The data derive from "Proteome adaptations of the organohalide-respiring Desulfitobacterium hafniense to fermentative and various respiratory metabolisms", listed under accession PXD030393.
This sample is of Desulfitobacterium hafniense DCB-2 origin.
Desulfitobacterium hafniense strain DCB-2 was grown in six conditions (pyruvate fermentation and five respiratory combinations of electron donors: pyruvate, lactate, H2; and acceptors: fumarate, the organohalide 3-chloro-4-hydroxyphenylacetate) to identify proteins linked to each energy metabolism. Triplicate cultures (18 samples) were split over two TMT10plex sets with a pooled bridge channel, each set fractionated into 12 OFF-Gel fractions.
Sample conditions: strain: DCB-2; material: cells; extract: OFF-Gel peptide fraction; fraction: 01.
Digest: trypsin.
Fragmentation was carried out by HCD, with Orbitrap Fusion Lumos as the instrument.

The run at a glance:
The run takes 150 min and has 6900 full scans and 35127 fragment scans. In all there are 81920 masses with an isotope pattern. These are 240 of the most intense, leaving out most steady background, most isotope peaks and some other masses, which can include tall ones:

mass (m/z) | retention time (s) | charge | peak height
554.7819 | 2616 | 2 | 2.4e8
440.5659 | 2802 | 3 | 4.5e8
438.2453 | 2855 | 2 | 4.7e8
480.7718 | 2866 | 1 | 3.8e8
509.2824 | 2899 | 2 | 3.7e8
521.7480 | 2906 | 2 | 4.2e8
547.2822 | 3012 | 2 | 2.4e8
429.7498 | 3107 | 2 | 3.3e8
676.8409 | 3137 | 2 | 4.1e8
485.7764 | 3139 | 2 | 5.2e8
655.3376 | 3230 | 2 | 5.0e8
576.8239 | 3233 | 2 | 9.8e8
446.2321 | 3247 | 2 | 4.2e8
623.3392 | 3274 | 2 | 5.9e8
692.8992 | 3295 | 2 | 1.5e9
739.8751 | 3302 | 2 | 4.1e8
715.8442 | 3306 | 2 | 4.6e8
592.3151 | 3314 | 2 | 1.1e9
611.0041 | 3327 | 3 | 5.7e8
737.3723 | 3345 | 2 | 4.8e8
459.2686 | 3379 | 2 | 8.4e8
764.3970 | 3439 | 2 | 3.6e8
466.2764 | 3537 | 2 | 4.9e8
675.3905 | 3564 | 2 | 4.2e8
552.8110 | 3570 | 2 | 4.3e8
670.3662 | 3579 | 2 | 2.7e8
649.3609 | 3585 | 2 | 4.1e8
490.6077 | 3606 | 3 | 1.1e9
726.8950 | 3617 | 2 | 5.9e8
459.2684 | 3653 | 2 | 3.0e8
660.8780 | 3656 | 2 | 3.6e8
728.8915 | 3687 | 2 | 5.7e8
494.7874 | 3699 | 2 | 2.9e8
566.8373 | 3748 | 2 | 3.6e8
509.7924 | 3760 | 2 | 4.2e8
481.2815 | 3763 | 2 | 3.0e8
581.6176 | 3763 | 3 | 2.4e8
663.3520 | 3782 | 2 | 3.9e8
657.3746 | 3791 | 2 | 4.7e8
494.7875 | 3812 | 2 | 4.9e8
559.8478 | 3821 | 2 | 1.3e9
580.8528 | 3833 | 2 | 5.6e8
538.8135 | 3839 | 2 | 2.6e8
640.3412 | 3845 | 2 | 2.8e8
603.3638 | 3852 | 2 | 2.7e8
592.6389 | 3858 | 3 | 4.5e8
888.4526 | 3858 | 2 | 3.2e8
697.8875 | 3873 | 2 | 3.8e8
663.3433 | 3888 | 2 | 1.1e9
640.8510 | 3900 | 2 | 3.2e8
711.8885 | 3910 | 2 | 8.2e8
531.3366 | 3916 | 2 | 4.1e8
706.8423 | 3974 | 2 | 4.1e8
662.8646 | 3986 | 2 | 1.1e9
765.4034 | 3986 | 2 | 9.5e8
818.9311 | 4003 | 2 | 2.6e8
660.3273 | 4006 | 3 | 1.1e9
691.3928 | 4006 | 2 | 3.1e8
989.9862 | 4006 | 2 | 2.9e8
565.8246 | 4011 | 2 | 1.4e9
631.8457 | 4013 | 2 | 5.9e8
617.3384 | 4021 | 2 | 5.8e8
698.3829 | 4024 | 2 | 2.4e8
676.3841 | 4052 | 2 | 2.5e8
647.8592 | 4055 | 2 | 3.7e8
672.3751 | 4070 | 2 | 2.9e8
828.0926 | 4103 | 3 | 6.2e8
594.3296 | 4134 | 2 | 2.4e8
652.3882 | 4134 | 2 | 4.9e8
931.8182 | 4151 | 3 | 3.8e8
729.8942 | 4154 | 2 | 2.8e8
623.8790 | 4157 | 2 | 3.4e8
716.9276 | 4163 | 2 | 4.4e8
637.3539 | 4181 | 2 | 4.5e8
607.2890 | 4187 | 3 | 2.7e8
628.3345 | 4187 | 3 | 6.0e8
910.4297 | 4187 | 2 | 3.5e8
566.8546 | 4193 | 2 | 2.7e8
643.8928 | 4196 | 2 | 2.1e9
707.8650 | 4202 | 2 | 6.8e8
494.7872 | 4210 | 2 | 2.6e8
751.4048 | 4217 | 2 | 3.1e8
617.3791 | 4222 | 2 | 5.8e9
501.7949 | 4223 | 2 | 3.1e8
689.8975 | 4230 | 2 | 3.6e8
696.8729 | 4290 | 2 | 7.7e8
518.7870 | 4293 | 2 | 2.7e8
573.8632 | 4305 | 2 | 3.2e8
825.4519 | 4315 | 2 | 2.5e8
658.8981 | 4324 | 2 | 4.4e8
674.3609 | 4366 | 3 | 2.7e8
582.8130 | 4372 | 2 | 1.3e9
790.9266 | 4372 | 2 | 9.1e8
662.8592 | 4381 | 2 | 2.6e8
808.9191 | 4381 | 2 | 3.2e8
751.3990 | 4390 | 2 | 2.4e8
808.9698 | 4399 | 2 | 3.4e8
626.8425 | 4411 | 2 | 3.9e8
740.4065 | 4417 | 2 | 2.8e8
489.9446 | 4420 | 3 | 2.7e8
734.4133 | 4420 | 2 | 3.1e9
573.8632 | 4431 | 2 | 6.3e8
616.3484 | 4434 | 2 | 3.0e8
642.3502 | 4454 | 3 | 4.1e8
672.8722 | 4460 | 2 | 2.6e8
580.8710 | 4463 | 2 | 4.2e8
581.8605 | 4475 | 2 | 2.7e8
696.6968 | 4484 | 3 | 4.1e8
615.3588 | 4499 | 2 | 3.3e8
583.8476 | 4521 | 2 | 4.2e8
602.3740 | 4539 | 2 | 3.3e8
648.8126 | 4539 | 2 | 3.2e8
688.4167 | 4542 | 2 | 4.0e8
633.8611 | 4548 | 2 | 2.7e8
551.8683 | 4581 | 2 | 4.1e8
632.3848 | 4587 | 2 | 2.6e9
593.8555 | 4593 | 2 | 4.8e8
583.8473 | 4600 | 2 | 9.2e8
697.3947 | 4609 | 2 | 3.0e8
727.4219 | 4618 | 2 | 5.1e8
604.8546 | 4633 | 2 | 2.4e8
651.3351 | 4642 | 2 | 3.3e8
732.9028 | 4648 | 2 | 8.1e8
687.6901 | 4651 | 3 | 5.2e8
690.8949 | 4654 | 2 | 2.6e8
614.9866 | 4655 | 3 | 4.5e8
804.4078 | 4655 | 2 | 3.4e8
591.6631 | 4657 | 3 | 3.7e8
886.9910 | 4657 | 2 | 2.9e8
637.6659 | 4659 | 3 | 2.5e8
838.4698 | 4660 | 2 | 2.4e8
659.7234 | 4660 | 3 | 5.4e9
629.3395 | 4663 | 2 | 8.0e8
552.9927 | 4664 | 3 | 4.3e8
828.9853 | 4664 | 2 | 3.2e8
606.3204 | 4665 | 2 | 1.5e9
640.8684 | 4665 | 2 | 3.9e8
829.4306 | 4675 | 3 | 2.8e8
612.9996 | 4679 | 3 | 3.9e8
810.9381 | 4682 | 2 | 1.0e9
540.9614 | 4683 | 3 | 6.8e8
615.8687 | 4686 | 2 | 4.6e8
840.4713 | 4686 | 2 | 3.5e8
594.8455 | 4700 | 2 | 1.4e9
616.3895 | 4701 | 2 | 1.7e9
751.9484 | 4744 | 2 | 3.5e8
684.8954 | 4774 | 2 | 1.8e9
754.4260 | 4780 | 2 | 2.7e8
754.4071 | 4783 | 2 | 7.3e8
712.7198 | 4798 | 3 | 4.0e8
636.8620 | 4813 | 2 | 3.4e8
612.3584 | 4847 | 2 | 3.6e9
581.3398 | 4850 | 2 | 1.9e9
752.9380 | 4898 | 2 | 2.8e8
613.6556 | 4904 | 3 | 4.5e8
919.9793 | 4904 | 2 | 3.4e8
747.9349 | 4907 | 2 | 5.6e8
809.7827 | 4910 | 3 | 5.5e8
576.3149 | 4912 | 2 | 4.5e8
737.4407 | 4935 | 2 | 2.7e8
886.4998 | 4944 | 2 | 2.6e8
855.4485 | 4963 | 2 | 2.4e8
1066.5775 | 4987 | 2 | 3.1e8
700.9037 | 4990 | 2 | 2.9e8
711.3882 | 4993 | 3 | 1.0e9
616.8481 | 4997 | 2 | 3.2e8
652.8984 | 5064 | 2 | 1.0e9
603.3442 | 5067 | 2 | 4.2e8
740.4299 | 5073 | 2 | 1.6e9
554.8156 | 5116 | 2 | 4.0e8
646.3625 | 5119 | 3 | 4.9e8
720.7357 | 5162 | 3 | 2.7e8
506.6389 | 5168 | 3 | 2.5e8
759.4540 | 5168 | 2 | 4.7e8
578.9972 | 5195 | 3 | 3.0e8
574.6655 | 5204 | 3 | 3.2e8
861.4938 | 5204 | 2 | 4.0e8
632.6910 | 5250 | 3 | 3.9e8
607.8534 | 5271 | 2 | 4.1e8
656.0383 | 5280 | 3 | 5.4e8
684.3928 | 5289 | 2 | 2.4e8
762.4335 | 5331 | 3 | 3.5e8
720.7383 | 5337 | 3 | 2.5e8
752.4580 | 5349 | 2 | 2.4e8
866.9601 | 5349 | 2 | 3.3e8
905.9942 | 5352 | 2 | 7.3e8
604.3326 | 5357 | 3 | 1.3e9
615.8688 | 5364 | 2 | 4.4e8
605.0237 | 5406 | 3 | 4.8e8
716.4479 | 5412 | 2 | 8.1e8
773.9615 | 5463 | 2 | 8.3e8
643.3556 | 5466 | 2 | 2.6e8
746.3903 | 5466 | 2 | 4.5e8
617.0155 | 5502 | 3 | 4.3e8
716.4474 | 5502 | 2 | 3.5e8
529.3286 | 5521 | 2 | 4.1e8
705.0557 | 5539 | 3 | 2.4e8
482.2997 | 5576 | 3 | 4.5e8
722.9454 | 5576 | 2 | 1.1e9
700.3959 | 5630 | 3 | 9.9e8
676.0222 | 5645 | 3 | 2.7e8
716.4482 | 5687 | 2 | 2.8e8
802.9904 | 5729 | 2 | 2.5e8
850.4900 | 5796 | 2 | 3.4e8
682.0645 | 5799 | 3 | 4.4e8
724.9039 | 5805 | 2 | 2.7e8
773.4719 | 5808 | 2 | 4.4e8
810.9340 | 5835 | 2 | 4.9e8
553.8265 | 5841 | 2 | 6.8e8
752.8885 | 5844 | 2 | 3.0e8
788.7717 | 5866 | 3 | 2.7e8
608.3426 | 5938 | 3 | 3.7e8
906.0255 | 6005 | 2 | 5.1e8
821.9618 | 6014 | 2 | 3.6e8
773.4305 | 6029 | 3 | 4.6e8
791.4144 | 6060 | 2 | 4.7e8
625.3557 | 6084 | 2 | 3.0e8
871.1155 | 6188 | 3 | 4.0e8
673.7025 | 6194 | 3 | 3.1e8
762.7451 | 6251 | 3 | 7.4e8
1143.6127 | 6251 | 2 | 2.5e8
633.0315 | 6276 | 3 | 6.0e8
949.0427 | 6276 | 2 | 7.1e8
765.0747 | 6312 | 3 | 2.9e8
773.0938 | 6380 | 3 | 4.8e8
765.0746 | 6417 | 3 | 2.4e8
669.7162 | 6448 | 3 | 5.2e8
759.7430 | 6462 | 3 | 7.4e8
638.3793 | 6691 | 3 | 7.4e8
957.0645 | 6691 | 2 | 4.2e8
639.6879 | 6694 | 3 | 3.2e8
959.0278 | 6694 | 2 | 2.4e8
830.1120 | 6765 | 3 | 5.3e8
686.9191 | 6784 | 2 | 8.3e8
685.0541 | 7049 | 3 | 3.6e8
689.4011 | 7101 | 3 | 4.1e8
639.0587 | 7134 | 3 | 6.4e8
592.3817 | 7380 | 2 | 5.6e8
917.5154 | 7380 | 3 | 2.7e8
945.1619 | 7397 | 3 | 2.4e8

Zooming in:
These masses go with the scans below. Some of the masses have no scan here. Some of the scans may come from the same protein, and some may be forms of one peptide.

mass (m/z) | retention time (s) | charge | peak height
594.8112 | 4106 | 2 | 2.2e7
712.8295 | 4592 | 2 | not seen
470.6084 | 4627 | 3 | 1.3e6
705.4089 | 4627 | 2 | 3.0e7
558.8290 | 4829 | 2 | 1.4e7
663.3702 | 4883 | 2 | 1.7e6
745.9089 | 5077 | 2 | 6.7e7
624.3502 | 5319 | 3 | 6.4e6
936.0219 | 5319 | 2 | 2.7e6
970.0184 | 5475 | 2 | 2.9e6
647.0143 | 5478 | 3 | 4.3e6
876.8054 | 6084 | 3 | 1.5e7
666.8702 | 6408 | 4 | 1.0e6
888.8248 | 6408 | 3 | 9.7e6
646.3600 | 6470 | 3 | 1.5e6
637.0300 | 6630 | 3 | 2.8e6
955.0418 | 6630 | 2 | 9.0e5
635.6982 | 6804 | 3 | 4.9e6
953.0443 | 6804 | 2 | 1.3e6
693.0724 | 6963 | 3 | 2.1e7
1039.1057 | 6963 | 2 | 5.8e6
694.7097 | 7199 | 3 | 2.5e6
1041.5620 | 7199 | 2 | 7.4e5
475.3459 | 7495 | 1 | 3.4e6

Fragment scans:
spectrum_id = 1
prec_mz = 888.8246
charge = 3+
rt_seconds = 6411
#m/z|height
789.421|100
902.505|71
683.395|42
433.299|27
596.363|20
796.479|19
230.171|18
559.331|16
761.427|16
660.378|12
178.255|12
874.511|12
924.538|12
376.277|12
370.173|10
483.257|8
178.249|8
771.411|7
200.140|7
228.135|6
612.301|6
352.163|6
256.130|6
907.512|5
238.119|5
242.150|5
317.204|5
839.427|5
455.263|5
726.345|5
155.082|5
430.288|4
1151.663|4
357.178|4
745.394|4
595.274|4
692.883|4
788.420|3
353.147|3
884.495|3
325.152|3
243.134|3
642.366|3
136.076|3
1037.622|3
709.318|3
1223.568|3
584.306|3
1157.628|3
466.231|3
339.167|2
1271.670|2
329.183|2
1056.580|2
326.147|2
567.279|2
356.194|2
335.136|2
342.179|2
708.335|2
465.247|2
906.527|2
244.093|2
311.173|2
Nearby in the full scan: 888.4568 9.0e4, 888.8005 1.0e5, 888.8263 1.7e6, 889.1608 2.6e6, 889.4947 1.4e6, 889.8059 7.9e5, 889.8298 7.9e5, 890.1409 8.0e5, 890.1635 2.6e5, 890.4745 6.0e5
Matched peaks: 376.277 is y1 +K(+229.16) | 433.299 is y2 +G | 596.363 is y3 +Y | 683.395 is y4 +S | 796.479 is y5 +L | 924.538 is y6 +Q | 1037.622 is y7 +L | 1151.663 is y8 +N | 317.204 is b1 +(+229.16)-S | 430.288 is b2 +L | 559.331 is b3 +E | 660.378 is b4 +T | 789.421 is b5 +E | 902.505 is b6 +I | 1056.580 is b8 +PG | 1157.628 is b9 +T | 1271.670 is b10 +N | 906.527 is y6-H2O | 907.512 is y6-NH3 | 642.366 is b4-H2O | 771.411 is b5-H2O | 884.495 is b6-H2O | 761.427 is a5 | 874.511 is a6 | 155.082 is int(PG) | 200.140 is int(NL-CO) | 228.135 is int(NL) | 238.119 is int(PGT-H2O) | 242.150 is int(LQ) | 243.134 is int(LE) | 244.093 is int(EN) | 256.130 is int(PGT) | 311.173 is int(TNL-H2O) | 329.183 is int(TNL) | 339.167 is int(NLE-H2O) | 356.194 is int(NLQ) | 357.178 is int(NLE) | 370.173 is int(PGTN) | 483.257 is int(PGTNL) | 612.301 is int(PGTNLE) | 136.076 is imm(Y) | 230.171 is whole tag
Hits:
* (+229.16)-SLETEIPGTNLENLQLSYGK(+229.16) 0.99
Protein: Uncharacterized protein (Dhaf_2778, B8FX83)

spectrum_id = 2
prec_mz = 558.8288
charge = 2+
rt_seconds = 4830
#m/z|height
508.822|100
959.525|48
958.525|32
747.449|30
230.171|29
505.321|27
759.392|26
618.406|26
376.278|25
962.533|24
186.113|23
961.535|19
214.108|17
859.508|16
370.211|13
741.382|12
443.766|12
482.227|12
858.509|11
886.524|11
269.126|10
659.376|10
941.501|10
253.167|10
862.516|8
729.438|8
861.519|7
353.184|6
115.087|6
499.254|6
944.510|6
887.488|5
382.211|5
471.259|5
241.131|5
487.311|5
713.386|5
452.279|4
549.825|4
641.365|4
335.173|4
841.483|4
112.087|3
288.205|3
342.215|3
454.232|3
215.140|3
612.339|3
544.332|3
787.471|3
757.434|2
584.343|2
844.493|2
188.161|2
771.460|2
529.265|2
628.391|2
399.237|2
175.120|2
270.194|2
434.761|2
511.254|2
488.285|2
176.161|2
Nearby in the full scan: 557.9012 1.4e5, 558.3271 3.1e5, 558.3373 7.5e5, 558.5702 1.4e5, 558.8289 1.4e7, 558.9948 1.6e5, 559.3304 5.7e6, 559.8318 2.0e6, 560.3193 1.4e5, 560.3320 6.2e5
Matched peaks: 376.278 is y1 +K(+229.16) | 505.321 is y2 +E | 618.406 is y3 +I | 499.254 is b4 | 612.339 is b5 +I | 741.382 is b6 +E | 487.311 is y2-H2O | 482.227 is b4-NH3 | 471.259 is a4 | 584.343 is a5 | 713.386 is a6 | 549.825 is precursor-H2O^2+ | 230.171 is whole tag
Hits:
* (+42.01)-QLQSIEK(+229.16) 0.30
Protein: Diguanylate cyclase (Dhaf_3290, B8G2F8), if the peptide is right

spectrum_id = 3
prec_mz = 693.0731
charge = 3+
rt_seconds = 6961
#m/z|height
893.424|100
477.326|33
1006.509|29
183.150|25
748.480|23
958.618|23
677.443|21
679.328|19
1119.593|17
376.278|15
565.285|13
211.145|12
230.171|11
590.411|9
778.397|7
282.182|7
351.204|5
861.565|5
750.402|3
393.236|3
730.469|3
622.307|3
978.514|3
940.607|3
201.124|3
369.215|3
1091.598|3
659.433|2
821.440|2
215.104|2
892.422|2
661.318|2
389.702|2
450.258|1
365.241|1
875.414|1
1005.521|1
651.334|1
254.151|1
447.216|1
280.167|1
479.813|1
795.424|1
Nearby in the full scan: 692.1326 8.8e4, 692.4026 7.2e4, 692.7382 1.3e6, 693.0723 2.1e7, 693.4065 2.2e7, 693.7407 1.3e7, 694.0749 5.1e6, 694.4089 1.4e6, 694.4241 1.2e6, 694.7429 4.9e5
Matched peaks: 376.278 is y1 +K(+229.16) | 477.326 is y2 +T | 590.411 is y3 +L | 677.443 is y4 +S | 748.480 is y5 +A | 861.565 is y6 +I | 958.618 is y7 +P | 479.813 is y7^2+ | 393.236 is b1 +(+229.16)-Y | 450.258 is b2 +G | 565.285 is b3 +D | 622.307 is b4 +G | 679.328 is b5 +G | 778.397 is b6 +V | 893.424 is b7 +D | 1006.509 is b8 +I | 1119.593 is b9 +L | 659.433 is y4-H2O | 730.469 is y5-H2O | 940.607 is y7-H2O | 661.318 is b5-H2O | 875.414 is b7-H2O | 365.241 is a1 | 651.334 is a5 | 750.402 is a6 | 978.514 is a8 | 1091.598 is a9 | 183.150 is int(LP-CO) | 201.124 is int(SL) | 211.145 is int(LP) | 215.104 is int(VD) | 282.182 is int(PIA) | 369.215 is int(PIAS) | 230.171 is whole tag
Hits:
* (+229.16)-YGDGGVDILPIASLTK(+229.16) 0.99
Protein: NH(3)-dependent NAD(+) synthetase (nadE, B8FWX5)

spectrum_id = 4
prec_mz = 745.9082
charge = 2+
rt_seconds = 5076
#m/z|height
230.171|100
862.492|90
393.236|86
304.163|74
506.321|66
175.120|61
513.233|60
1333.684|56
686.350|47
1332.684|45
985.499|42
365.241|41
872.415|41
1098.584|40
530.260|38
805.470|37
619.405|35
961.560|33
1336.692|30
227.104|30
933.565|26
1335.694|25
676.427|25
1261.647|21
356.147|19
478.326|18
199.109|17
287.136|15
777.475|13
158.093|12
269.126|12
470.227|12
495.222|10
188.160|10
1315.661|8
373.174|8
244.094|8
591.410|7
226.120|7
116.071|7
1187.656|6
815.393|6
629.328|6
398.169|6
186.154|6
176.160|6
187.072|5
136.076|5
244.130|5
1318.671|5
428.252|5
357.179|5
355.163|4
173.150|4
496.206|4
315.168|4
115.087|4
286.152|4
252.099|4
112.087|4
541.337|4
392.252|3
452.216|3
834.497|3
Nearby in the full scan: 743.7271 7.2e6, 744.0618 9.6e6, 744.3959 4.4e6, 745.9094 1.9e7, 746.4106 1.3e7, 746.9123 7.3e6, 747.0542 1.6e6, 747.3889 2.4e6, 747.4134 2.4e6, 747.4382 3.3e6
Matched peaks: 175.120 is y1 +R | 304.163 is y2 +E | 530.260 is y4 +PE | 629.328 is y5 +V | 315.168 is y5^2+ | 686.350 is y6 +G | 815.393 is y7 +E | 872.415 is y8 +G | 985.499 is y9 +L | 1098.584 is y10 +L | 393.236 is b1 +(+229.16)-Y | 506.321 is b2 +L | 619.405 is b3 +L | 676.427 is b4 +G | 805.470 is b5 +E | 862.492 is b6 +G | 961.560 is b7 +V | 1187.656 is b9 +PE | 158.093 is y1-NH3 | 286.152 is y2-H2O | 287.136 is y2-NH3 | 513.233 is y4-NH3 | 365.241 is a1 | 478.326 is a2 | 591.410 is a3 | 777.475 is a5 | 834.497 is a6 | 933.565 is a7 | 187.072 is int(GE) | 199.109 is int(PE-CO) | 227.104 is int(PE) | 244.094 is int(GEG) | 356.147 is int(PEE) | 357.179 is int(LGEG) | 112.087 is imm(R-NH3) | 136.076 is imm(Y) | 230.171 is whole tag
Hits:
* (+229.16)-YLLGEGVPEER 0.99
Protein: NH(3)-dependent NAD(+) synthetase (nadE, B8FWX5)

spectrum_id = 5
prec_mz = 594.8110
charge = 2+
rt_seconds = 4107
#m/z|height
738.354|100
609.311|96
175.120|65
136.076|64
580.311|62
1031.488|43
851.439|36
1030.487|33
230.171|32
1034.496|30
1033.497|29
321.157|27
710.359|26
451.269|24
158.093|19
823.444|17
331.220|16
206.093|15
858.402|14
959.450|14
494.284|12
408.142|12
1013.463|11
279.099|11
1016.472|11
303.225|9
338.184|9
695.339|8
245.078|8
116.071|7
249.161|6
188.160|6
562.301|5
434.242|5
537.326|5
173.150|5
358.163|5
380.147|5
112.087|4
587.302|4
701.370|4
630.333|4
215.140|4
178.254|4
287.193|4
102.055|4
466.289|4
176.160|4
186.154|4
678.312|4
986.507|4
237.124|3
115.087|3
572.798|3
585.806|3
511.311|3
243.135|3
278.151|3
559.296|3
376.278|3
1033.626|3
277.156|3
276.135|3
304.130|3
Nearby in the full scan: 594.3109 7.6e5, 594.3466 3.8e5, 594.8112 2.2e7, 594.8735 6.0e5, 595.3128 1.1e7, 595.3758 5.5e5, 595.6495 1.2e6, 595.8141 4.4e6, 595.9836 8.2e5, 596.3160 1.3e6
Matched peaks: 175.120 is y1 +R | 338.184 is y2 +Y | 451.269 is y3 +L | 580.311 is y4 +E | 695.339 is y5 +D | 858.402 is y6 +Y | 331.220 is b1 +(+229.16)-T | 494.284 is b2 +Y | 609.311 is b3 +D | 738.354 is b4 +E | 851.439 is b5 +L | 158.093 is y1-NH3 | 321.157 is y2-NH3 | 434.242 is y3-NH3 | 562.301 is y4-H2O | 678.312 is y5-NH3 | 303.225 is a1 | 466.289 is a2 | 710.359 is a4 | 823.444 is a5 | 585.806 is precursor-H2O^2+ | 215.140 is int(EL-CO) | 243.135 is int(EL) | 245.078 is int(DE) | 249.161 is int(LY-CO) | 277.156 is int(LY) | 279.099 is int(YD) | 358.163 is int(DEL) | 408.142 is int(YDE) | 102.055 is imm(E) | 112.087 is imm(R-NH3) | 136.076 is imm(Y) | 230.171 is whole tag
Hits:
* (+229.16)-TYDELYR 0.99
Protein: Diguanylate cyclase (Dhaf_3290, B8G2F8)

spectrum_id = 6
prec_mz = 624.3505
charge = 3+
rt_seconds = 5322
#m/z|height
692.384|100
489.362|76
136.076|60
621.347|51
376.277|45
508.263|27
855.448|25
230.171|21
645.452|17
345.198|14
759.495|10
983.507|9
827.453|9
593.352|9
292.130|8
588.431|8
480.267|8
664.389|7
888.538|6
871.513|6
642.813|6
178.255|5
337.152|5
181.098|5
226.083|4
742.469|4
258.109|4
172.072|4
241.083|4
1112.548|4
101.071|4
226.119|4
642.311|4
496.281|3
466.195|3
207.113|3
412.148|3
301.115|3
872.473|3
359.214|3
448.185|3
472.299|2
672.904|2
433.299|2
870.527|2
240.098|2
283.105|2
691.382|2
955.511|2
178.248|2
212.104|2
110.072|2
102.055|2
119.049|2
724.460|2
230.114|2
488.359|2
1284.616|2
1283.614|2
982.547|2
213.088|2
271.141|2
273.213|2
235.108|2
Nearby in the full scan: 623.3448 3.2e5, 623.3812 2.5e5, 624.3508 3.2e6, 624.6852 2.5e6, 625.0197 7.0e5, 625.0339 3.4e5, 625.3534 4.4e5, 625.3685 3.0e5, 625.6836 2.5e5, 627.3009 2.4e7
Matched peaks: 376.277 is y1 +K(+229.16) | 489.362 is y2 +L | 588.431 is y3 +V | 645.452 is y4 +G | 759.495 is y5 +N | 888.538 is y6 +E | 345.198 is b1 +(+229.16)-D | 508.263 is b2 +Y | 621.347 is b3 +L | 692.384 is b4 +A | 855.448 is b5 +Y | 983.507 is b6 +Q | 1112.548 is b7 +E | 1283.614 is b9 +NG | 742.469 is y5-NH3 | 870.527 is y6-H2O | 871.513 is y6-NH3 | 480.267 is a2 | 593.352 is a3 | 664.389 is a4 | 827.453 is a5 | 955.511 is a6 | 172.072 is int(NG) | 207.113 is int(AY-CO) | 230.114 is int(QE-CO) | 235.108 is int(AY) | 240.098 is int(QE-H2O) | 258.109 is int(QE) | 271.141 is int(NGV) | 283.105 is int(ENG-H2O) | 292.130 is int(YQ) | 301.115 is int(ENG) | 101.071 is imm(Q) | 102.055 is imm(E) | 136.076 is imm(Y) | 230.171 is whole tag | 1284.616 is b9 isotope
Hits:
* (+229.16)-DYLAYQENGVLK(+229.16) 0.99
Protein: Uncharacterized protein (Dhaf_2778, B8FX83)

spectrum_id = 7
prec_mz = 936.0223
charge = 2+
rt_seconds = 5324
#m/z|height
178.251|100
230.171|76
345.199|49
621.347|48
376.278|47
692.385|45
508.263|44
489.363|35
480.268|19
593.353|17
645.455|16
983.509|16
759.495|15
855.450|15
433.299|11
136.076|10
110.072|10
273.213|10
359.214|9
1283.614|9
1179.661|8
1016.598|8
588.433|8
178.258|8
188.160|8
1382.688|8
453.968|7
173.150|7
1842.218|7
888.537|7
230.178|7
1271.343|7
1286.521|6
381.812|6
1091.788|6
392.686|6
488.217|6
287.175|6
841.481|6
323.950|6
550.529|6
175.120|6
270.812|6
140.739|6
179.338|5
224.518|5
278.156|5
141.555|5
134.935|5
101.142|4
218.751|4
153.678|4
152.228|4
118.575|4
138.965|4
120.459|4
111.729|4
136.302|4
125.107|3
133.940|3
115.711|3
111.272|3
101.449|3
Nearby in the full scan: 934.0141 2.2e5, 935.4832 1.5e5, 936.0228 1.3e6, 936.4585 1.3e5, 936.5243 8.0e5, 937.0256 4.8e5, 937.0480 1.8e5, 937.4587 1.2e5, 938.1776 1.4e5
The same neutral mass as scan 6, in a different charge state and at about the same time. The peaks in common include scan 6's b6, b9, y1, y2, y3, y4, y5 and y6.
Matched peaks: 376.278 is y1 +K(+229.16) | 489.363 is y2 +L | 588.433 is y3 +V | 645.455 is y4 +G | 759.495 is y5 +N | 888.537 is y6 +E | 1016.598 is y7 +Q | 1179.661 is y8 +Y | 345.199 is b1 +(+229.16)-D | 508.263 is b2 +Y | 621.347 is b3 +L | 692.385 is b4 +A | 855.450 is b5 +Y | 983.509 is b6 +Q | 1283.614 is b9 +ENG | 1382.688 is b10 +V | 480.268 is a2 | 593.353 is a3 | 136.076 is imm(Y) | 230.171 is whole tag
Hits:
* (+229.16)-DYLAYQENGVLK(+229.16) 0.99
Protein: Uncharacterized protein (Dhaf_2778, B8FX83)

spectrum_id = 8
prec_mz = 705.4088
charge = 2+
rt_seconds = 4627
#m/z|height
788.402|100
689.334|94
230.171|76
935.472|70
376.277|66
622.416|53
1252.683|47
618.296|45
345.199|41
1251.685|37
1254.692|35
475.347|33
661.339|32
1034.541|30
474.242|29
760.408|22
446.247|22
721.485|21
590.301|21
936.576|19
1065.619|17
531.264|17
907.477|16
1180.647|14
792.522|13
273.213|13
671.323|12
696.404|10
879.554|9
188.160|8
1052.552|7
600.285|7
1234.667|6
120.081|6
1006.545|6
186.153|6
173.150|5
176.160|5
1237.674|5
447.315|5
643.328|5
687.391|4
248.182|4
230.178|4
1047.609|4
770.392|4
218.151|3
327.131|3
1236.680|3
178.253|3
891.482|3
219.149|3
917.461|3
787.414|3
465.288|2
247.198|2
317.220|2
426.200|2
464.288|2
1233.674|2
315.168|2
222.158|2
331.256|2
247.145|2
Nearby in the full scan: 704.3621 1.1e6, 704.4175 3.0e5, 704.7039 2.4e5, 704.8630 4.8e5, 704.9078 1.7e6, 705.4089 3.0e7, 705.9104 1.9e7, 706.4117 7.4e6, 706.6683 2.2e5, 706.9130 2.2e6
Matched peaks: 376.277 is y1 +K(+229.16) | 475.347 is y2 +V | 622.416 is y3 +F | 721.485 is y4 +V | 792.522 is y5 +A | 879.554 is y6 +S | 936.576 is y7 +G | 1065.619 is y8 +E | 345.199 is b1 +(+229.16)-D | 474.242 is b2 +E | 531.264 is b3 +G | 618.296 is b4 +S | 689.334 is b5 +A | 788.402 is b6 +V | 935.472 is b7 +F | 1034.541 is b8 +V | 1047.609 is y8-H2O | 600.285 is b4-H2O | 671.323 is b5-H2O | 770.392 is b6-H2O | 917.461 is b7-H2O | 446.247 is a2 | 590.301 is a4 | 661.339 is a5 | 760.408 is a6 | 907.477 is a7 | 1006.545 is a8 | 696.404 is precursor-H2O^2+ | 219.149 is int(VF-CO) | 247.145 is int(VF) | 315.168 is int(GSAV) | 120.081 is imm(F) | 230.171 is whole tag
Hits:
* (+229.16)-DEGSAVFVK(+229.16) 0.99
Protein: Diguanylate cyclase (Dhaf_3290, B8G2F8)

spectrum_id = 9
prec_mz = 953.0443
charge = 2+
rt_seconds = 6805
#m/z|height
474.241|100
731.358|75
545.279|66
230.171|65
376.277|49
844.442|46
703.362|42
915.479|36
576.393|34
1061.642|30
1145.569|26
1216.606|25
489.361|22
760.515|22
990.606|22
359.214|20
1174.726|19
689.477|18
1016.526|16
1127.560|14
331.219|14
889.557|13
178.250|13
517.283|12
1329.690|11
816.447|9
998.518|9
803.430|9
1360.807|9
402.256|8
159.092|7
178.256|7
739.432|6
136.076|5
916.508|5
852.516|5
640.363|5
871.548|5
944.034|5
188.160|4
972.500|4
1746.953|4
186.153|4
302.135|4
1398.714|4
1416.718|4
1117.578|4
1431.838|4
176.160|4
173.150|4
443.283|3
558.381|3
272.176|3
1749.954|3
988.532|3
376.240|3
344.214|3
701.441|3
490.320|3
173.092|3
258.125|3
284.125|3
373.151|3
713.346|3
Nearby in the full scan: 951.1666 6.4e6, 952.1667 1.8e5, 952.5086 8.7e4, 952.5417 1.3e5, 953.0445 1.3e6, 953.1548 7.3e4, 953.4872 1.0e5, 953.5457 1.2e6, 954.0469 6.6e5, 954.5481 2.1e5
Matched peaks: 376.277 is y1 +K(+229.16) | 489.361 is y2 +L | 576.393 is y3 +S | 689.477 is y4 +L | 760.515 is y5 +A | 889.557 is y6 +E | 990.606 is y7 +T | 1061.642 is y8 +A | 1174.726 is y9 +L | 1360.807 is y10 +W | 1431.838 is y11 +A | 359.214 is b1 +(+229.16)-E | 474.241 is b2 +D | 545.279 is b3 +A | 731.358 is b4 +W | 844.442 is b5 +L | 915.479 is b6 +A | 1016.526 is b7 +T | 1145.569 is b8 +E | 1216.606 is b9 +A | 1329.690 is b10 +L | 1416.718 is b11 +S | 558.381 is y3-H2O | 871.548 is y6-H2O | 713.346 is b4-H2O | 998.518 is b7-H2O | 1127.560 is b8-H2O | 1398.714 is b11-H2O | 331.219 is a1 | 517.283 is a3 | 703.362 is a4 | 816.447 is a5 | 988.532 is a7 | 1117.578 is a8 | 944.034 is precursor-H2O^2+ | 173.092 is int(AT) | 258.125 is int(AW) | 284.125 is int(ATE-H2O) | 302.135 is int(ATE) | 373.151 is int(DAW) | 159.092 is imm(W) | 230.171 is whole tag
Hits:
* (+229.16)-EDAWLATEALSLK(+229.16) 0.99
Protein: NH(3)-dependent NAD(+) synthetase (nadE, B8FWX5)

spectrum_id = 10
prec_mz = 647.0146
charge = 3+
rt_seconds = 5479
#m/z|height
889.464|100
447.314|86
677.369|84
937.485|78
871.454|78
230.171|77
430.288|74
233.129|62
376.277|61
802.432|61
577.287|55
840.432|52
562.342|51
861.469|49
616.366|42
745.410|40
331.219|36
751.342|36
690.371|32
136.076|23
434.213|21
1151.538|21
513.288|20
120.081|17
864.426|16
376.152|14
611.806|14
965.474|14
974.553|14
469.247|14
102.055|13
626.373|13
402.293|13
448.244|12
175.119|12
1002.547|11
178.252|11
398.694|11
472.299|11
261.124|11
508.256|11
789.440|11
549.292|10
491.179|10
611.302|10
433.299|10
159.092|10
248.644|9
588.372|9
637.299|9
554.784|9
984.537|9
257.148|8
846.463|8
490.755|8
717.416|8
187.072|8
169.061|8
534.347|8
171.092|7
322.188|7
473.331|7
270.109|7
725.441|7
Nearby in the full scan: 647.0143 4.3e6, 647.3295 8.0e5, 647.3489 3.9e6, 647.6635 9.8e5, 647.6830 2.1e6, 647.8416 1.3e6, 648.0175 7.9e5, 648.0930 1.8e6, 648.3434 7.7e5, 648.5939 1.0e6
Matched peaks: 376.277 is y1 +K(+229.16) | 447.314 is y2 +A | 562.342 is y3 +D | 677.369 is y4 +D | 840.432 is y5 +Y | 937.485 is y6 +P | 469.247 is y6^2+ | 331.219 is b1 +(+229.16)-T | 430.288 is b2 +V | 616.366 is b3 +W | 745.410 is b4 +E | 802.432 is b5 +G | 889.464 is b6 +S | 1002.547 is b7 +I | 871.454 is b6-H2O | 984.537 is b7-H2O | 402.293 is a2 | 588.372 is a3 | 717.416 is a4 | 861.469 is a6 | 974.553 is a7 | 169.061 is int(EG-H2O) | 187.072 is int(EG) | 233.129 is int(PY-CO) | 261.124 is int(PY) | 376.152 is int(PYD) | 491.179 is int(PYDD) | 102.055 is imm(E) | 136.076 is imm(Y) | 159.092 is imm(W) | 230.171 is whole tag
Hits:
* (+229.16)-TVWEGSIPYDDAK(+229.16) 0.99
Protein: Uncharacterized protein (Dhaf_2778, B8FX83)

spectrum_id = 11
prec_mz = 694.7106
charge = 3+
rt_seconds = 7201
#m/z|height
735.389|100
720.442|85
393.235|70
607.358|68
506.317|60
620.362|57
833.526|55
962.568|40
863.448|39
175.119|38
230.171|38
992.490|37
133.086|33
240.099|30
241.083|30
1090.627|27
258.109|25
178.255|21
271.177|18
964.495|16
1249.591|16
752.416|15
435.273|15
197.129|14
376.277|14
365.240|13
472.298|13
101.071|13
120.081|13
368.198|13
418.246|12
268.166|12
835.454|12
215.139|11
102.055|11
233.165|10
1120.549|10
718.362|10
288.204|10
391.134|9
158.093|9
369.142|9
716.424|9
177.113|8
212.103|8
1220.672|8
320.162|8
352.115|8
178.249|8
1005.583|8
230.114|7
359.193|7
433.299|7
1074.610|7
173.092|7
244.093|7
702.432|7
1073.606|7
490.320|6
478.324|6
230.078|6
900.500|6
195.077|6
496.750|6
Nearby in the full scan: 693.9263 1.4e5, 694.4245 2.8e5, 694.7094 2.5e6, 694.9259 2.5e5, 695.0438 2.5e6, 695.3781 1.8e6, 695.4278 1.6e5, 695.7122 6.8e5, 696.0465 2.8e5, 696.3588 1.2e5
Matched peaks: 175.119 is y1 +R | 288.204 is y2 +I | 435.273 is y3 +F | 607.358 is y5 +TA | 720.442 is y6 +L | 833.526 is y7 +I | 962.568 is y8 +E | 1090.627 is y9 +Q | 393.235 is b1 +(+229.16)-Y | 506.317 is b2 +L | 620.362 is b3 +N | 735.389 is b4 +D | 863.448 is b5 +Q | 992.490 is b6 +E | 1120.549 is b7 +Q | 1249.591 is b8 +E | 158.093 is y1-NH3 | 271.177 is y2-NH3 | 418.246 is y3-NH3 | 702.432 is y6-H2O | 1073.606 is y9-NH3 | 718.362 is b4-NH3 | 365.240 is a1 | 478.324 is a2 | 835.454 is a5 | 964.495 is a6 | 173.092 is int(TA) | 197.129 is int(LT-H2O) | 215.139 is int(LT) | 230.078 is int(ND) | 230.114 is int(QE-CO) | 240.099 is int(QE-H2O) | 244.093 is int(DQ) | 258.109 is int(QE) | 320.162 is int(TAF) | 101.071 is imm(Q) | 102.055 is imm(E) | 120.081 is imm(F) | 230.171 is whole tag | 1074.610 is y9-NH3 isotope
Hits:
* (+229.16)-YLNDQEQEILTAFIR 0.99
Protein: Diguanylate cyclase (Dhaf_3290, B8G2F8)

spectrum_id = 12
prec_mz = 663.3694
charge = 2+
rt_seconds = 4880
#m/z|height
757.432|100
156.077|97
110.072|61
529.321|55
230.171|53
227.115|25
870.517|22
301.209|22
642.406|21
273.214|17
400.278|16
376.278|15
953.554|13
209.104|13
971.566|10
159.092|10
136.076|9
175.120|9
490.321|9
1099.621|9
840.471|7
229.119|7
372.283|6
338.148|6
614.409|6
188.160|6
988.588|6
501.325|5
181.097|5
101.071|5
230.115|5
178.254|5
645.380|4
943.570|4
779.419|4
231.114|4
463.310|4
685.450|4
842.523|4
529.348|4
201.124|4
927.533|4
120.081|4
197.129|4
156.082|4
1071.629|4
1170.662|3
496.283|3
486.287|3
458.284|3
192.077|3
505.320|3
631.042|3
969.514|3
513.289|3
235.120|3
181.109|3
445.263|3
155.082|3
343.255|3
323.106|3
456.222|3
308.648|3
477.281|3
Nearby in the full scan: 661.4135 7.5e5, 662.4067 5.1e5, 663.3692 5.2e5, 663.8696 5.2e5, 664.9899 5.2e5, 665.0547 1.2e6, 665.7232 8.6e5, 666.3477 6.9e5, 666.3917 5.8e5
Matched peaks: 156.077 is y1 +H | 227.115 is y2 +A | 456.222 is y4 +TQ | 301.209 is b1 +(+229.16)-A | 400.278 is b2 +V | 529.321 is b3 +E | 642.406 is b4 +I | 757.432 is b5 +D | 870.517 is b6 +L | 971.566 is b7 +T | 1099.621 is b8 +Q | 1170.662 is b9 +A | 209.104 is y2-H2O | 338.148 is y3-NH3 | 953.554 is b7-H2O | 273.214 is a1 | 372.283 is a2 | 501.325 is a3 | 614.409 is a4 | 842.523 is a6 | 943.570 is a7 | 1071.629 is a8 | 201.124 is int(VE-CO) | 229.119 is int(VE) | 230.115 is int(TQ) | 101.071 is imm(Q) | 110.072 is imm(H) | 230.171 is whole tag
Hits:
* (+229.16)-AVEIDLTQAH 0.99
Protein: NH(3)-dependent NAD(+) synthetase (nadE, B8FWX5)

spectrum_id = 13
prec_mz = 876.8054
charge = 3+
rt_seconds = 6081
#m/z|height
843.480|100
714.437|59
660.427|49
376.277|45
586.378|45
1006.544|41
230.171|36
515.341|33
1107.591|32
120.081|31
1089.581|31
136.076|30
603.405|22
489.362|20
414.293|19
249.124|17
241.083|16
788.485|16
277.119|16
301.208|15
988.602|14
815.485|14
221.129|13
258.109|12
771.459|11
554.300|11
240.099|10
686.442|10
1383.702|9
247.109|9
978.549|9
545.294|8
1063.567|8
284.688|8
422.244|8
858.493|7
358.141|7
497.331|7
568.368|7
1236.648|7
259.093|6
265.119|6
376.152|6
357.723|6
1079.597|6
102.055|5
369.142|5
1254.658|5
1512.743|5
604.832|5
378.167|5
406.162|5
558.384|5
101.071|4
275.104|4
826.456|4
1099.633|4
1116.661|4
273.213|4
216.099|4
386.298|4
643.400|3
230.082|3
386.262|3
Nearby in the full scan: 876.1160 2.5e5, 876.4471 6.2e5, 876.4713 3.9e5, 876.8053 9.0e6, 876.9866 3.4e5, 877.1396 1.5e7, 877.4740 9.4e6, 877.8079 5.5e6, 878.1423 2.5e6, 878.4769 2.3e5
Matched peaks: 376.277 is y1 +K(+229.16) | 489.362 is y2 +L | 603.405 is y3 +N | 660.427 is y4 +G | 788.485 is y5 +Q | 988.602 is y7 +LS | 1116.661 is y8 +Q | 301.208 is b1 +(+229.16)-A | 414.293 is b2 +L | 515.341 is b3 +T | 586.378 is b4 +A | 714.437 is b5 +Q | 843.480 is b6 +E | 1006.544 is b7 +Y | 1107.591 is b8 +T | 1254.658 is b9 +F | 1383.702 is b10 +E | 1512.743 is b11 +E | 643.400 is y4-NH3 | 771.459 is y5-NH3 | 858.493 is y6-NH3 | 1099.633 is y8-NH3 | 497.331 is b3-H2O | 568.368 is b4-H2O | 826.456 is b6-NH3 | 1089.581 is b8-H2O | 1236.648 is b9-H2O | 273.213 is a1 | 386.298 is a2 | 558.384 is a4 | 686.442 is a5 | 815.485 is a6 | 978.549 is a7 | 1079.597 is a8 | 216.099 is int(SQ) | 221.129 is int(TF-CO) | 240.099 is int(QE-H2O) | 241.083 is int(EE-H2O) | 247.109 is int(YT-H2O) | 249.124 is int(TF) | 258.109 is int(QE) | 259.093 is int(EE) | 265.119 is int(YT) | 277.119 is int(FE) | 378.167 is int(TFE) | 406.162 is int(FEE) | 101.071 is imm(Q) | 102.055 is imm(E) | 120.081 is imm(F) | 136.076 is imm(Y) | 230.171 is whole tag
Hits:
* (+229.16)-ALTAQEYTFEEQLSQGNLK(+229.16) 0.99
Protein: NH(3)-dependent NAD(+) synthetase (nadE, B8FWX5)

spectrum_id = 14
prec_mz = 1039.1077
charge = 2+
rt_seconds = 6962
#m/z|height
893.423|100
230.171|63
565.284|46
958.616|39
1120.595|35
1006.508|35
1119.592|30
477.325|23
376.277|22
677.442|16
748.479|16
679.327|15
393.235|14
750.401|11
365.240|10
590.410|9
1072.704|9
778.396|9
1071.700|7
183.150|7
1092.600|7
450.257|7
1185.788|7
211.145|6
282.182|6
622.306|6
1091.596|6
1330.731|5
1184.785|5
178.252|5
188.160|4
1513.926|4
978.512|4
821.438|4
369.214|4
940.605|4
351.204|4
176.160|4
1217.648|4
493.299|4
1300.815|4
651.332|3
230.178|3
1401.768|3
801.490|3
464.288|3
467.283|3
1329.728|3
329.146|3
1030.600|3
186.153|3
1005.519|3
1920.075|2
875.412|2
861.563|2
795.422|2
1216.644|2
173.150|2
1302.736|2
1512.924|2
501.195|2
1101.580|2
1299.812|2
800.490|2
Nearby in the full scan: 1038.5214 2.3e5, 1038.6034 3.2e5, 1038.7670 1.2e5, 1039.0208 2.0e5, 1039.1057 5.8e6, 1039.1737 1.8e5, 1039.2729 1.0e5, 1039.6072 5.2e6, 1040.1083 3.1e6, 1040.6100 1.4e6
The same neutral mass as scan 3, at another charge and at about the same time. Recurring here: that scan's b9, y1, y2, y3, y4, y5, y6 and y7.
Matched peaks: 376.277 is y1 +K(+229.16) | 477.325 is y2 +T | 590.410 is y3 +L | 677.442 is y4 +S | 748.479 is y5 +A | 861.563 is y6 +I | 958.616 is y7 +P | 1071.700 is y8 +L | 1184.785 is y9 +I | 1299.812 is y10 +D | 1512.924 is y13 +GGV | 393.235 is b1 +(+229.16)-Y | 450.257 is b2 +G | 565.284 is b3 +D | 622.306 is b4 +G | 679.327 is b5 +G | 778.396 is b6 +V | 893.423 is b7 +D | 1006.508 is b8 +I | 1119.592 is b9 +L | 1216.644 is b10 +P | 1329.728 is b11 +I | 940.605 is y7-H2O | 875.412 is b7-H2O | 1101.580 is b9-H2O | 365.240 is a1 | 651.332 is a5 | 750.401 is a6 | 978.512 is a8 | 1091.596 is a9 | 1030.600 is precursor-NH3^2+ | 183.150 is int(LP-CO) | 211.145 is int(LP) | 282.182 is int(PIA) | 329.146 is int(DGGV) | 369.214 is int(PIAS) | 230.171 is whole tag | 1072.704 is y8 isotope | 1092.600 is a9 isotope | 1120.595 is b9 isotope | 1185.788 is y9 isotope
Hits:
* (+229.16)-YGDGGVDILPIASLTK(+229.16) 0.99
Protein: NH(3)-dependent NAD(+) synthetase (nadE, B8FWX5)

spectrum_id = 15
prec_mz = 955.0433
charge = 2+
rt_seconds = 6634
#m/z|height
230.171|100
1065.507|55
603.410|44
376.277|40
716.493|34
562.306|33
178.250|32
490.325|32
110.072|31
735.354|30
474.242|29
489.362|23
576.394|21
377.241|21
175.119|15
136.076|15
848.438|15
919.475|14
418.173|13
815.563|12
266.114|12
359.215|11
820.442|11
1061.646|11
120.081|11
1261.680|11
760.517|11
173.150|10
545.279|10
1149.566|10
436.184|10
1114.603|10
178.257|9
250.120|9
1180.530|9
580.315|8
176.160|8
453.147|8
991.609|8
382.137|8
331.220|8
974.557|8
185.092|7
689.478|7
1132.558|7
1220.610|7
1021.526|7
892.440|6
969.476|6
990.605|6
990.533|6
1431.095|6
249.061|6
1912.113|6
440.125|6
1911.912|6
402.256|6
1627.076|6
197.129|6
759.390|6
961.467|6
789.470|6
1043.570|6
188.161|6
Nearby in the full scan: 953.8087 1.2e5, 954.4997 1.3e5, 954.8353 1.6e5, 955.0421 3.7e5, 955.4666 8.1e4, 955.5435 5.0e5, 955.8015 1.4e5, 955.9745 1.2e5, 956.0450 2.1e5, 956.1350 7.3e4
Against scan 9, the neutral mass is about 4.00 Da heavier. The peaks in common include that scan's b3, y1, y2, y3, y4, y5, y7 and y8. Moved by the same mass: that scan's b4 to 735.354, b5 to 848.438, b6 to 919.475, b8 to 1149.566, b9 to 1220.610.
Matched peaks: 376.277 is y1 +K(+229.16) | 489.362 is y2 +L | 576.394 is y3 +S | 689.478 is y4 +L | 760.517 is y5 +A | 990.605 is y7 +TE | 1061.646 is y8 +A | 359.215 is b1 +(+229.16)-E | 474.242 is b2 +D | 545.279 is b3 +A | 735.354 is b4 +W(+3.99) | 848.438 is b5 +L | 919.475 is b6 +A | 1149.566 is b8 +TE | 1220.610 is b9 +A | 331.220 is a1 | 820.442 is a5 | 230.171 is whole tag
Hits:
* (+229.16)-EDAW(+3.99)LATEALSLK(+229.16) 0.90
Protein: NH(3)-dependent NAD(+) synthetase (nadE, B8FWX5)

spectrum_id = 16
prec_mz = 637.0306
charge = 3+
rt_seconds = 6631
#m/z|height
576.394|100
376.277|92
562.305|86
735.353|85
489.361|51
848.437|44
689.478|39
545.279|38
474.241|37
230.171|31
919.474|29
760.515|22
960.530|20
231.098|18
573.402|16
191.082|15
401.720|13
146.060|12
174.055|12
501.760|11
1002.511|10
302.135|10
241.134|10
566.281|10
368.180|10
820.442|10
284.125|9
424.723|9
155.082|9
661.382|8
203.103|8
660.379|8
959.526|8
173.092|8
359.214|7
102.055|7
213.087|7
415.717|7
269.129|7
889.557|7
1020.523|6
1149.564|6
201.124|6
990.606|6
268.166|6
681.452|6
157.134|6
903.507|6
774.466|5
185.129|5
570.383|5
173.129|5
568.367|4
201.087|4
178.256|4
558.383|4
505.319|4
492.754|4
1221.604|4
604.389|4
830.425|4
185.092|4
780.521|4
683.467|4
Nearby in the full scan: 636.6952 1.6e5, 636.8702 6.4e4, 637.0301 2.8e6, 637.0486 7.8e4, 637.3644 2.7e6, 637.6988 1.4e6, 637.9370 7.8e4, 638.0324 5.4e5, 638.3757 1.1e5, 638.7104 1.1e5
The same neutral mass as scan 15, in a different charge state and at about the same time. Shared peaks include that scan's b6, b8, y1, y2, y3, y4, y5 and y7.
Matched peaks: 376.277 is y1 +K(+229.16) | 489.361 is y2 +L | 576.394 is y3 +S | 689.478 is y4 +L | 760.515 is y5 +A | 889.557 is y6 +E | 990.606 is y7 +T | 359.214 is b1 +(+229.16)-E | 474.241 is b2 +D | 545.279 is b3 +A | 735.353 is b4 +W(+3.99) | 848.437 is b5 +L | 919.474 is b6 +A | 1020.523 is b7 +T | 1149.564 is b8 +E | 558.383 is y3-H2O | 830.425 is b5-H2O | 1002.511 is b7-H2O | 820.442 is a5 | 155.082 is int(AT-H2O) | 157.134 is int(LA-CO) | 173.092 is int(AT) | 173.129 is int(LS-CO) | 185.129 is int(LA) | 201.087 is int(EA) | 201.124 is int(LS) | 203.103 is int(TE-CO) | 213.087 is int(TE-H2O) | 231.098 is int(TE) | 284.125 is int(ATE-H2O) | 302.135 is int(ATE) | 102.055 is imm(E) | 230.171 is whole tag
Hits:
* (+229.16)-EDAW(+3.99)LATEALSLK(+229.16) 0.90
Protein: NH(3)-dependent NAD(+) synthetase (nadE, B8FWX5)

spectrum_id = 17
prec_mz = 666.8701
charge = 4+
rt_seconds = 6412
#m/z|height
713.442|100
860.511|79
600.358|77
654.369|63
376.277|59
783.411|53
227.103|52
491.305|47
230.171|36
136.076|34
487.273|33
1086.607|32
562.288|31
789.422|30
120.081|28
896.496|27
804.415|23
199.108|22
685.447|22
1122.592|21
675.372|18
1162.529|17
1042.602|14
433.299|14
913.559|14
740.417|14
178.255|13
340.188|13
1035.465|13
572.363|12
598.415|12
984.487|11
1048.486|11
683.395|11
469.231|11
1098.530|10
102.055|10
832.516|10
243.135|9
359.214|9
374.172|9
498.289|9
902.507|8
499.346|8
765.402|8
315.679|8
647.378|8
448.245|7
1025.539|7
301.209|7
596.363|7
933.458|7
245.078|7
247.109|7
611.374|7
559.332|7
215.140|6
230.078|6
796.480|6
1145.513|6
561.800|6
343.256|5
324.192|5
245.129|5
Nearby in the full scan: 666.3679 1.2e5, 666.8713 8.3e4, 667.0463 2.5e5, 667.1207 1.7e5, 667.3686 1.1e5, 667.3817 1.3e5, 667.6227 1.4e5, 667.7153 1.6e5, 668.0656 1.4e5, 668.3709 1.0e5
The same neutral mass as scan 1, in a different charge state and at about the same time. Recurring here: that scan's b3, b5, b6, y1, y2, y3, y4 and y5.
Matched peaks: 376.277 is y1 +K(+229.16) | 433.299 is y2 +G | 596.363 is y3 +Y | 683.395 is y4 +S | 796.480 is y5 +L | 559.332 is b3 +(+229.16)-SLE | 789.422 is b5 +TE | 902.507 is b6 +I | 102.055 is imm(E) | 136.076 is imm(Y) | 230.171 is whole tag
Hits:
* (+229.16)-SLETEIPGTNLENLQLSYGK(+229.16) 0.90
Protein: Uncharacterized protein (Dhaf_2778, B8FX83)

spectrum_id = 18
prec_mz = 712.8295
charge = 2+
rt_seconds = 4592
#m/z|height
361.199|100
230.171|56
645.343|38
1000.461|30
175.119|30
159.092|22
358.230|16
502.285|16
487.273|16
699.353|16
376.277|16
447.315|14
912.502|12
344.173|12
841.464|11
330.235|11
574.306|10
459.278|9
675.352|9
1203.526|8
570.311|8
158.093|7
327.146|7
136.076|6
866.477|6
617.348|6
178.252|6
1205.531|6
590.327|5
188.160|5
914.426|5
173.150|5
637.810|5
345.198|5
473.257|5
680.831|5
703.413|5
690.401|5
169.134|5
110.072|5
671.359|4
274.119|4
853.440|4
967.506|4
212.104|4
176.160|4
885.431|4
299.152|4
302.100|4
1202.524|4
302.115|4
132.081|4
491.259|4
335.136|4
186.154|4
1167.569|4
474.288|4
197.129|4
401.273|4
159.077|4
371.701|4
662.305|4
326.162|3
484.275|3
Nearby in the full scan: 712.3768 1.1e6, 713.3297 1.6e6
Matched peaks: 175.119 is y1 +R | 361.199 is y2 +W | 662.305 is y4 +WD | 358.230 is b1 +(+229.16)-Q | 487.273 is b2 +E | 158.093 is y1-NH3 | 344.173 is y2-NH3 | 570.311 is b3-CH4SO | 699.353 is b4-CH4SO | 885.431 is b5-CH4SO | 1000.461 is b6-CH4SO | 330.235 is a1 | 459.278 is a2 | 680.831 is precursor-CH4SO^2+ | 159.092 is imm(W) | 230.171 is whole tag
Hits:
* (+229.16)-QEM(+15.99)EWDWR 0.70
Protein: Diguanylate cyclase (Dhaf_3290, B8G2F8), if the peptide is right

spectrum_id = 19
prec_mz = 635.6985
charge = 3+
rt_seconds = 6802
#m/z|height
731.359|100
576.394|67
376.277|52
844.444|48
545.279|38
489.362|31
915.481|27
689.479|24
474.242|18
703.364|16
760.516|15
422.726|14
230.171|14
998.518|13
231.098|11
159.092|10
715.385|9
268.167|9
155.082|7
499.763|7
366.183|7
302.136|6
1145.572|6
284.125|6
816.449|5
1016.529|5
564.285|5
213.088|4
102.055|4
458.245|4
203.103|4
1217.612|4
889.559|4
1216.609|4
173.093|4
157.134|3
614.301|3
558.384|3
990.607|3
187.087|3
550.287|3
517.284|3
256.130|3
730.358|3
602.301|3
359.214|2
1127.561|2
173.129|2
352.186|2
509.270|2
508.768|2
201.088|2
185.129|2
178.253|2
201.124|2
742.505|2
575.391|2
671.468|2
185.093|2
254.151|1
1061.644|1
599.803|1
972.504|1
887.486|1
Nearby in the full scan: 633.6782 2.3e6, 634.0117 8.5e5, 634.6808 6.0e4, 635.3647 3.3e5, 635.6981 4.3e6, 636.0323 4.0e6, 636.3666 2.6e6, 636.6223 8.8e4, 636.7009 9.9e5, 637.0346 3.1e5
Same neutral mass as scan 9, at another charge and at about the same time. Shared peaks include that scan's y1, y2, y3, y4, y5, y6, y7 and y8.
Matched peaks: 376.277 is y1 +K(+229.16) | 489.362 is y2 +L | 576.394 is y3 +S | 689.479 is y4 +L | 760.516 is y5 +A | 889.559 is y6 +E | 990.607 is y7 +T | 1061.644 is y8 +A | 359.214 is b1 +(+229.16)-E | 474.242 is b2 +D | 545.279 is b3 +A | 731.359 is b4 +W | 844.444 is b5 +L | 915.481 is b6 +A | 1016.529 is b7 +T | 1145.572 is b8 +E | 1216.609 is b9 +A | 558.384 is y3-H2O | 671.468 is y4-H2O | 742.505 is y5-H2O | 998.518 is b7-H2O | 1127.561 is b8-H2O | 517.284 is a3 | 703.364 is a4 | 816.449 is a5 | 887.486 is a6 | 155.082 is int(AT-H2O) | 157.134 is int(LA-CO) | 173.093 is int(AT) | 173.129 is int(LS-CO) | 185.129 is int(LA) | 201.088 is int(EA) | 201.124 is int(LS) | 203.103 is int(TE-CO) | 213.088 is int(TE-H2O) | 231.098 is int(TE) | 284.125 is int(ATE-H2O) | 302.136 is int(ATE) | 102.055 is imm(E) | 159.092 is imm(W) | 230.171 is whole tag | 1217.612 is b9 isotope
Hits:
* (+229.16)-EDAWLATEALSLK(+229.16) 0.99
Protein: NH(3)-dependent NAD(+) synthetase (nadE, B8FWX5)

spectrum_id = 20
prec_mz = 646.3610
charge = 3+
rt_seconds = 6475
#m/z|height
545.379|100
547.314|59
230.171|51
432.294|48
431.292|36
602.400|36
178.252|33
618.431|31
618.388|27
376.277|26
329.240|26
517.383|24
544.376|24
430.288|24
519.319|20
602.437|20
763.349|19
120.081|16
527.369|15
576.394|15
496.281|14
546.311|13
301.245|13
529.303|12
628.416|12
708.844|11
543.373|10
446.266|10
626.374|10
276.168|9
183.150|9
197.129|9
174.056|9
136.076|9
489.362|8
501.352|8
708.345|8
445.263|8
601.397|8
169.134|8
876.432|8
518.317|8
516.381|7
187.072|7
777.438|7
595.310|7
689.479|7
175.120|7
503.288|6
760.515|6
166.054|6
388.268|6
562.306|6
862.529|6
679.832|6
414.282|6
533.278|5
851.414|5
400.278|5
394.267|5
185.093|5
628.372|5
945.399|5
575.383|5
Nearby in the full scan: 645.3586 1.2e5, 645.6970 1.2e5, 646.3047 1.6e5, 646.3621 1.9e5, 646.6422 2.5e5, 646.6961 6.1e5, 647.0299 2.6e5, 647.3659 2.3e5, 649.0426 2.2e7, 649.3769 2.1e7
Matched peaks: 376.277 is y1 +K(+229.16) | 489.362 is y2 +L | 576.394 is y3 +S | 689.479 is y4 +L | 760.515 is y5 +A | 763.349 is b4 | 876.432 is b5 +L | 230.171 is whole tag
Hits:
* (+229.16)-EDAW(+31.99)LATEALSLK(+229.16) 0.35
Protein: NH(3)-dependent NAD(+) synthetase (nadE, B8FWX5), if the peptide is right

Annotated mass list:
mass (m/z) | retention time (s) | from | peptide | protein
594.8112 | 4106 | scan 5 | (+229.16)-TYDELYR | Diguanylate cyclase (B8G2F8)
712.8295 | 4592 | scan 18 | (+229.16)-QEM(+15.99)EWDWR (uncertain) | Diguanylate cyclase (B8G2F8), if the peptide is right
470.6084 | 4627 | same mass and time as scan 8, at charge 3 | (+229.16)-DEGSAVFVK(+229.16) | Diguanylate cyclase (B8G2F8)
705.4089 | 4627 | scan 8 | (+229.16)-DEGSAVFVK(+229.16) | Diguanylate cyclase (B8G2F8)
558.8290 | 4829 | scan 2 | (+42.01)-QLQSIEK(+229.16) (only a guess) | Diguanylate cyclase (B8G2F8), if the peptide is right
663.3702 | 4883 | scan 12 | (+229.16)-AVEIDLTQAH | nadE
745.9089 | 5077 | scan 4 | (+229.16)-YLLGEGVPEER | nadE
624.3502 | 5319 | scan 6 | (+229.16)-DYLAYQENGVLK(+229.16) | Uncharacterized protein (B8FX83)
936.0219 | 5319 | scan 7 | (+229.16)-DYLAYQENGVLK(+229.16) | Uncharacterized protein (B8FX83)
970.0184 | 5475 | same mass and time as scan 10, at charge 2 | (+229.16)-TVWEGSIPYDDAK(+229.16) | Uncharacterized protein (B8FX83)
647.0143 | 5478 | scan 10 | (+229.16)-TVWEGSIPYDDAK(+229.16) | Uncharacterized protein (B8FX83)
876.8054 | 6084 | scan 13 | (+229.16)-ALTAQEYTFEEQLSQGNLK(+229.16) | nadE
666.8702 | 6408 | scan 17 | (+229.16)-SLETEIPGTNLENLQLSYGK(+229.16) | Uncharacterized protein (B8FX83)
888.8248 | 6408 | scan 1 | (+229.16)-SLETEIPGTNLENLQLSYGK(+229.16) | Uncharacterized protein (B8FX83)
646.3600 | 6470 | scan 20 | (+229.16)-EDAW(+31.99)LATEALSLK(+229.16) (only a guess) | nadE, if the peptide is right
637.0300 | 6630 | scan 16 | (+229.16)-EDAW(+3.99)LATEALSLK(+229.16) | nadE
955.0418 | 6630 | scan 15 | (+229.16)-EDAW(+3.99)LATEALSLK(+229.16) | nadE
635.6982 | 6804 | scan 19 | (+229.16)-EDAWLATEALSLK(+229.16) | nadE
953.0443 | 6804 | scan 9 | (+229.16)-EDAWLATEALSLK(+229.16) | nadE
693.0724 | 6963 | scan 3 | (+229.16)-YGDGGVDILPIASLTK(+229.16) | nadE
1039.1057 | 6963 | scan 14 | (+229.16)-YGDGGVDILPIASLTK(+229.16) | nadE
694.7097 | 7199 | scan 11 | (+229.16)-YLNDQEQEILTAFIR | Diguanylate cyclase (B8G2F8)
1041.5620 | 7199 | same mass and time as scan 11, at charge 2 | (+229.16)-YLNDQEQEILTAFIR | Diguanylate cyclase (B8G2F8)
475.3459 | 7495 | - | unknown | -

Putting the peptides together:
- Scans 1, 6, 7, 10 and 17: 3 peptides of Uncharacterized protein (Dhaf_2778, B8FX83). These scans cover residues 50-81 and 342-354 of its 417 residues.
- Scans 3, 4, 9, 12, 13, 14, 15, 16 and 19: 5 peptides of NH(3)-dependent NAD(+) synthetase (nadE, B8FWX5). These scans cover residues 70-92, 102-120, 156-171 and 216-226 of its 255 residues. Scan 20 may belong here too.
- Scans 5, 8 and 11: 3 peptides of Diguanylate cyclase (Dhaf_3290, B8G2F8). These scans cover residues 129-137, 285-299 and 447-453 of its 473 residues. Scans 2 and 18 may belong here too.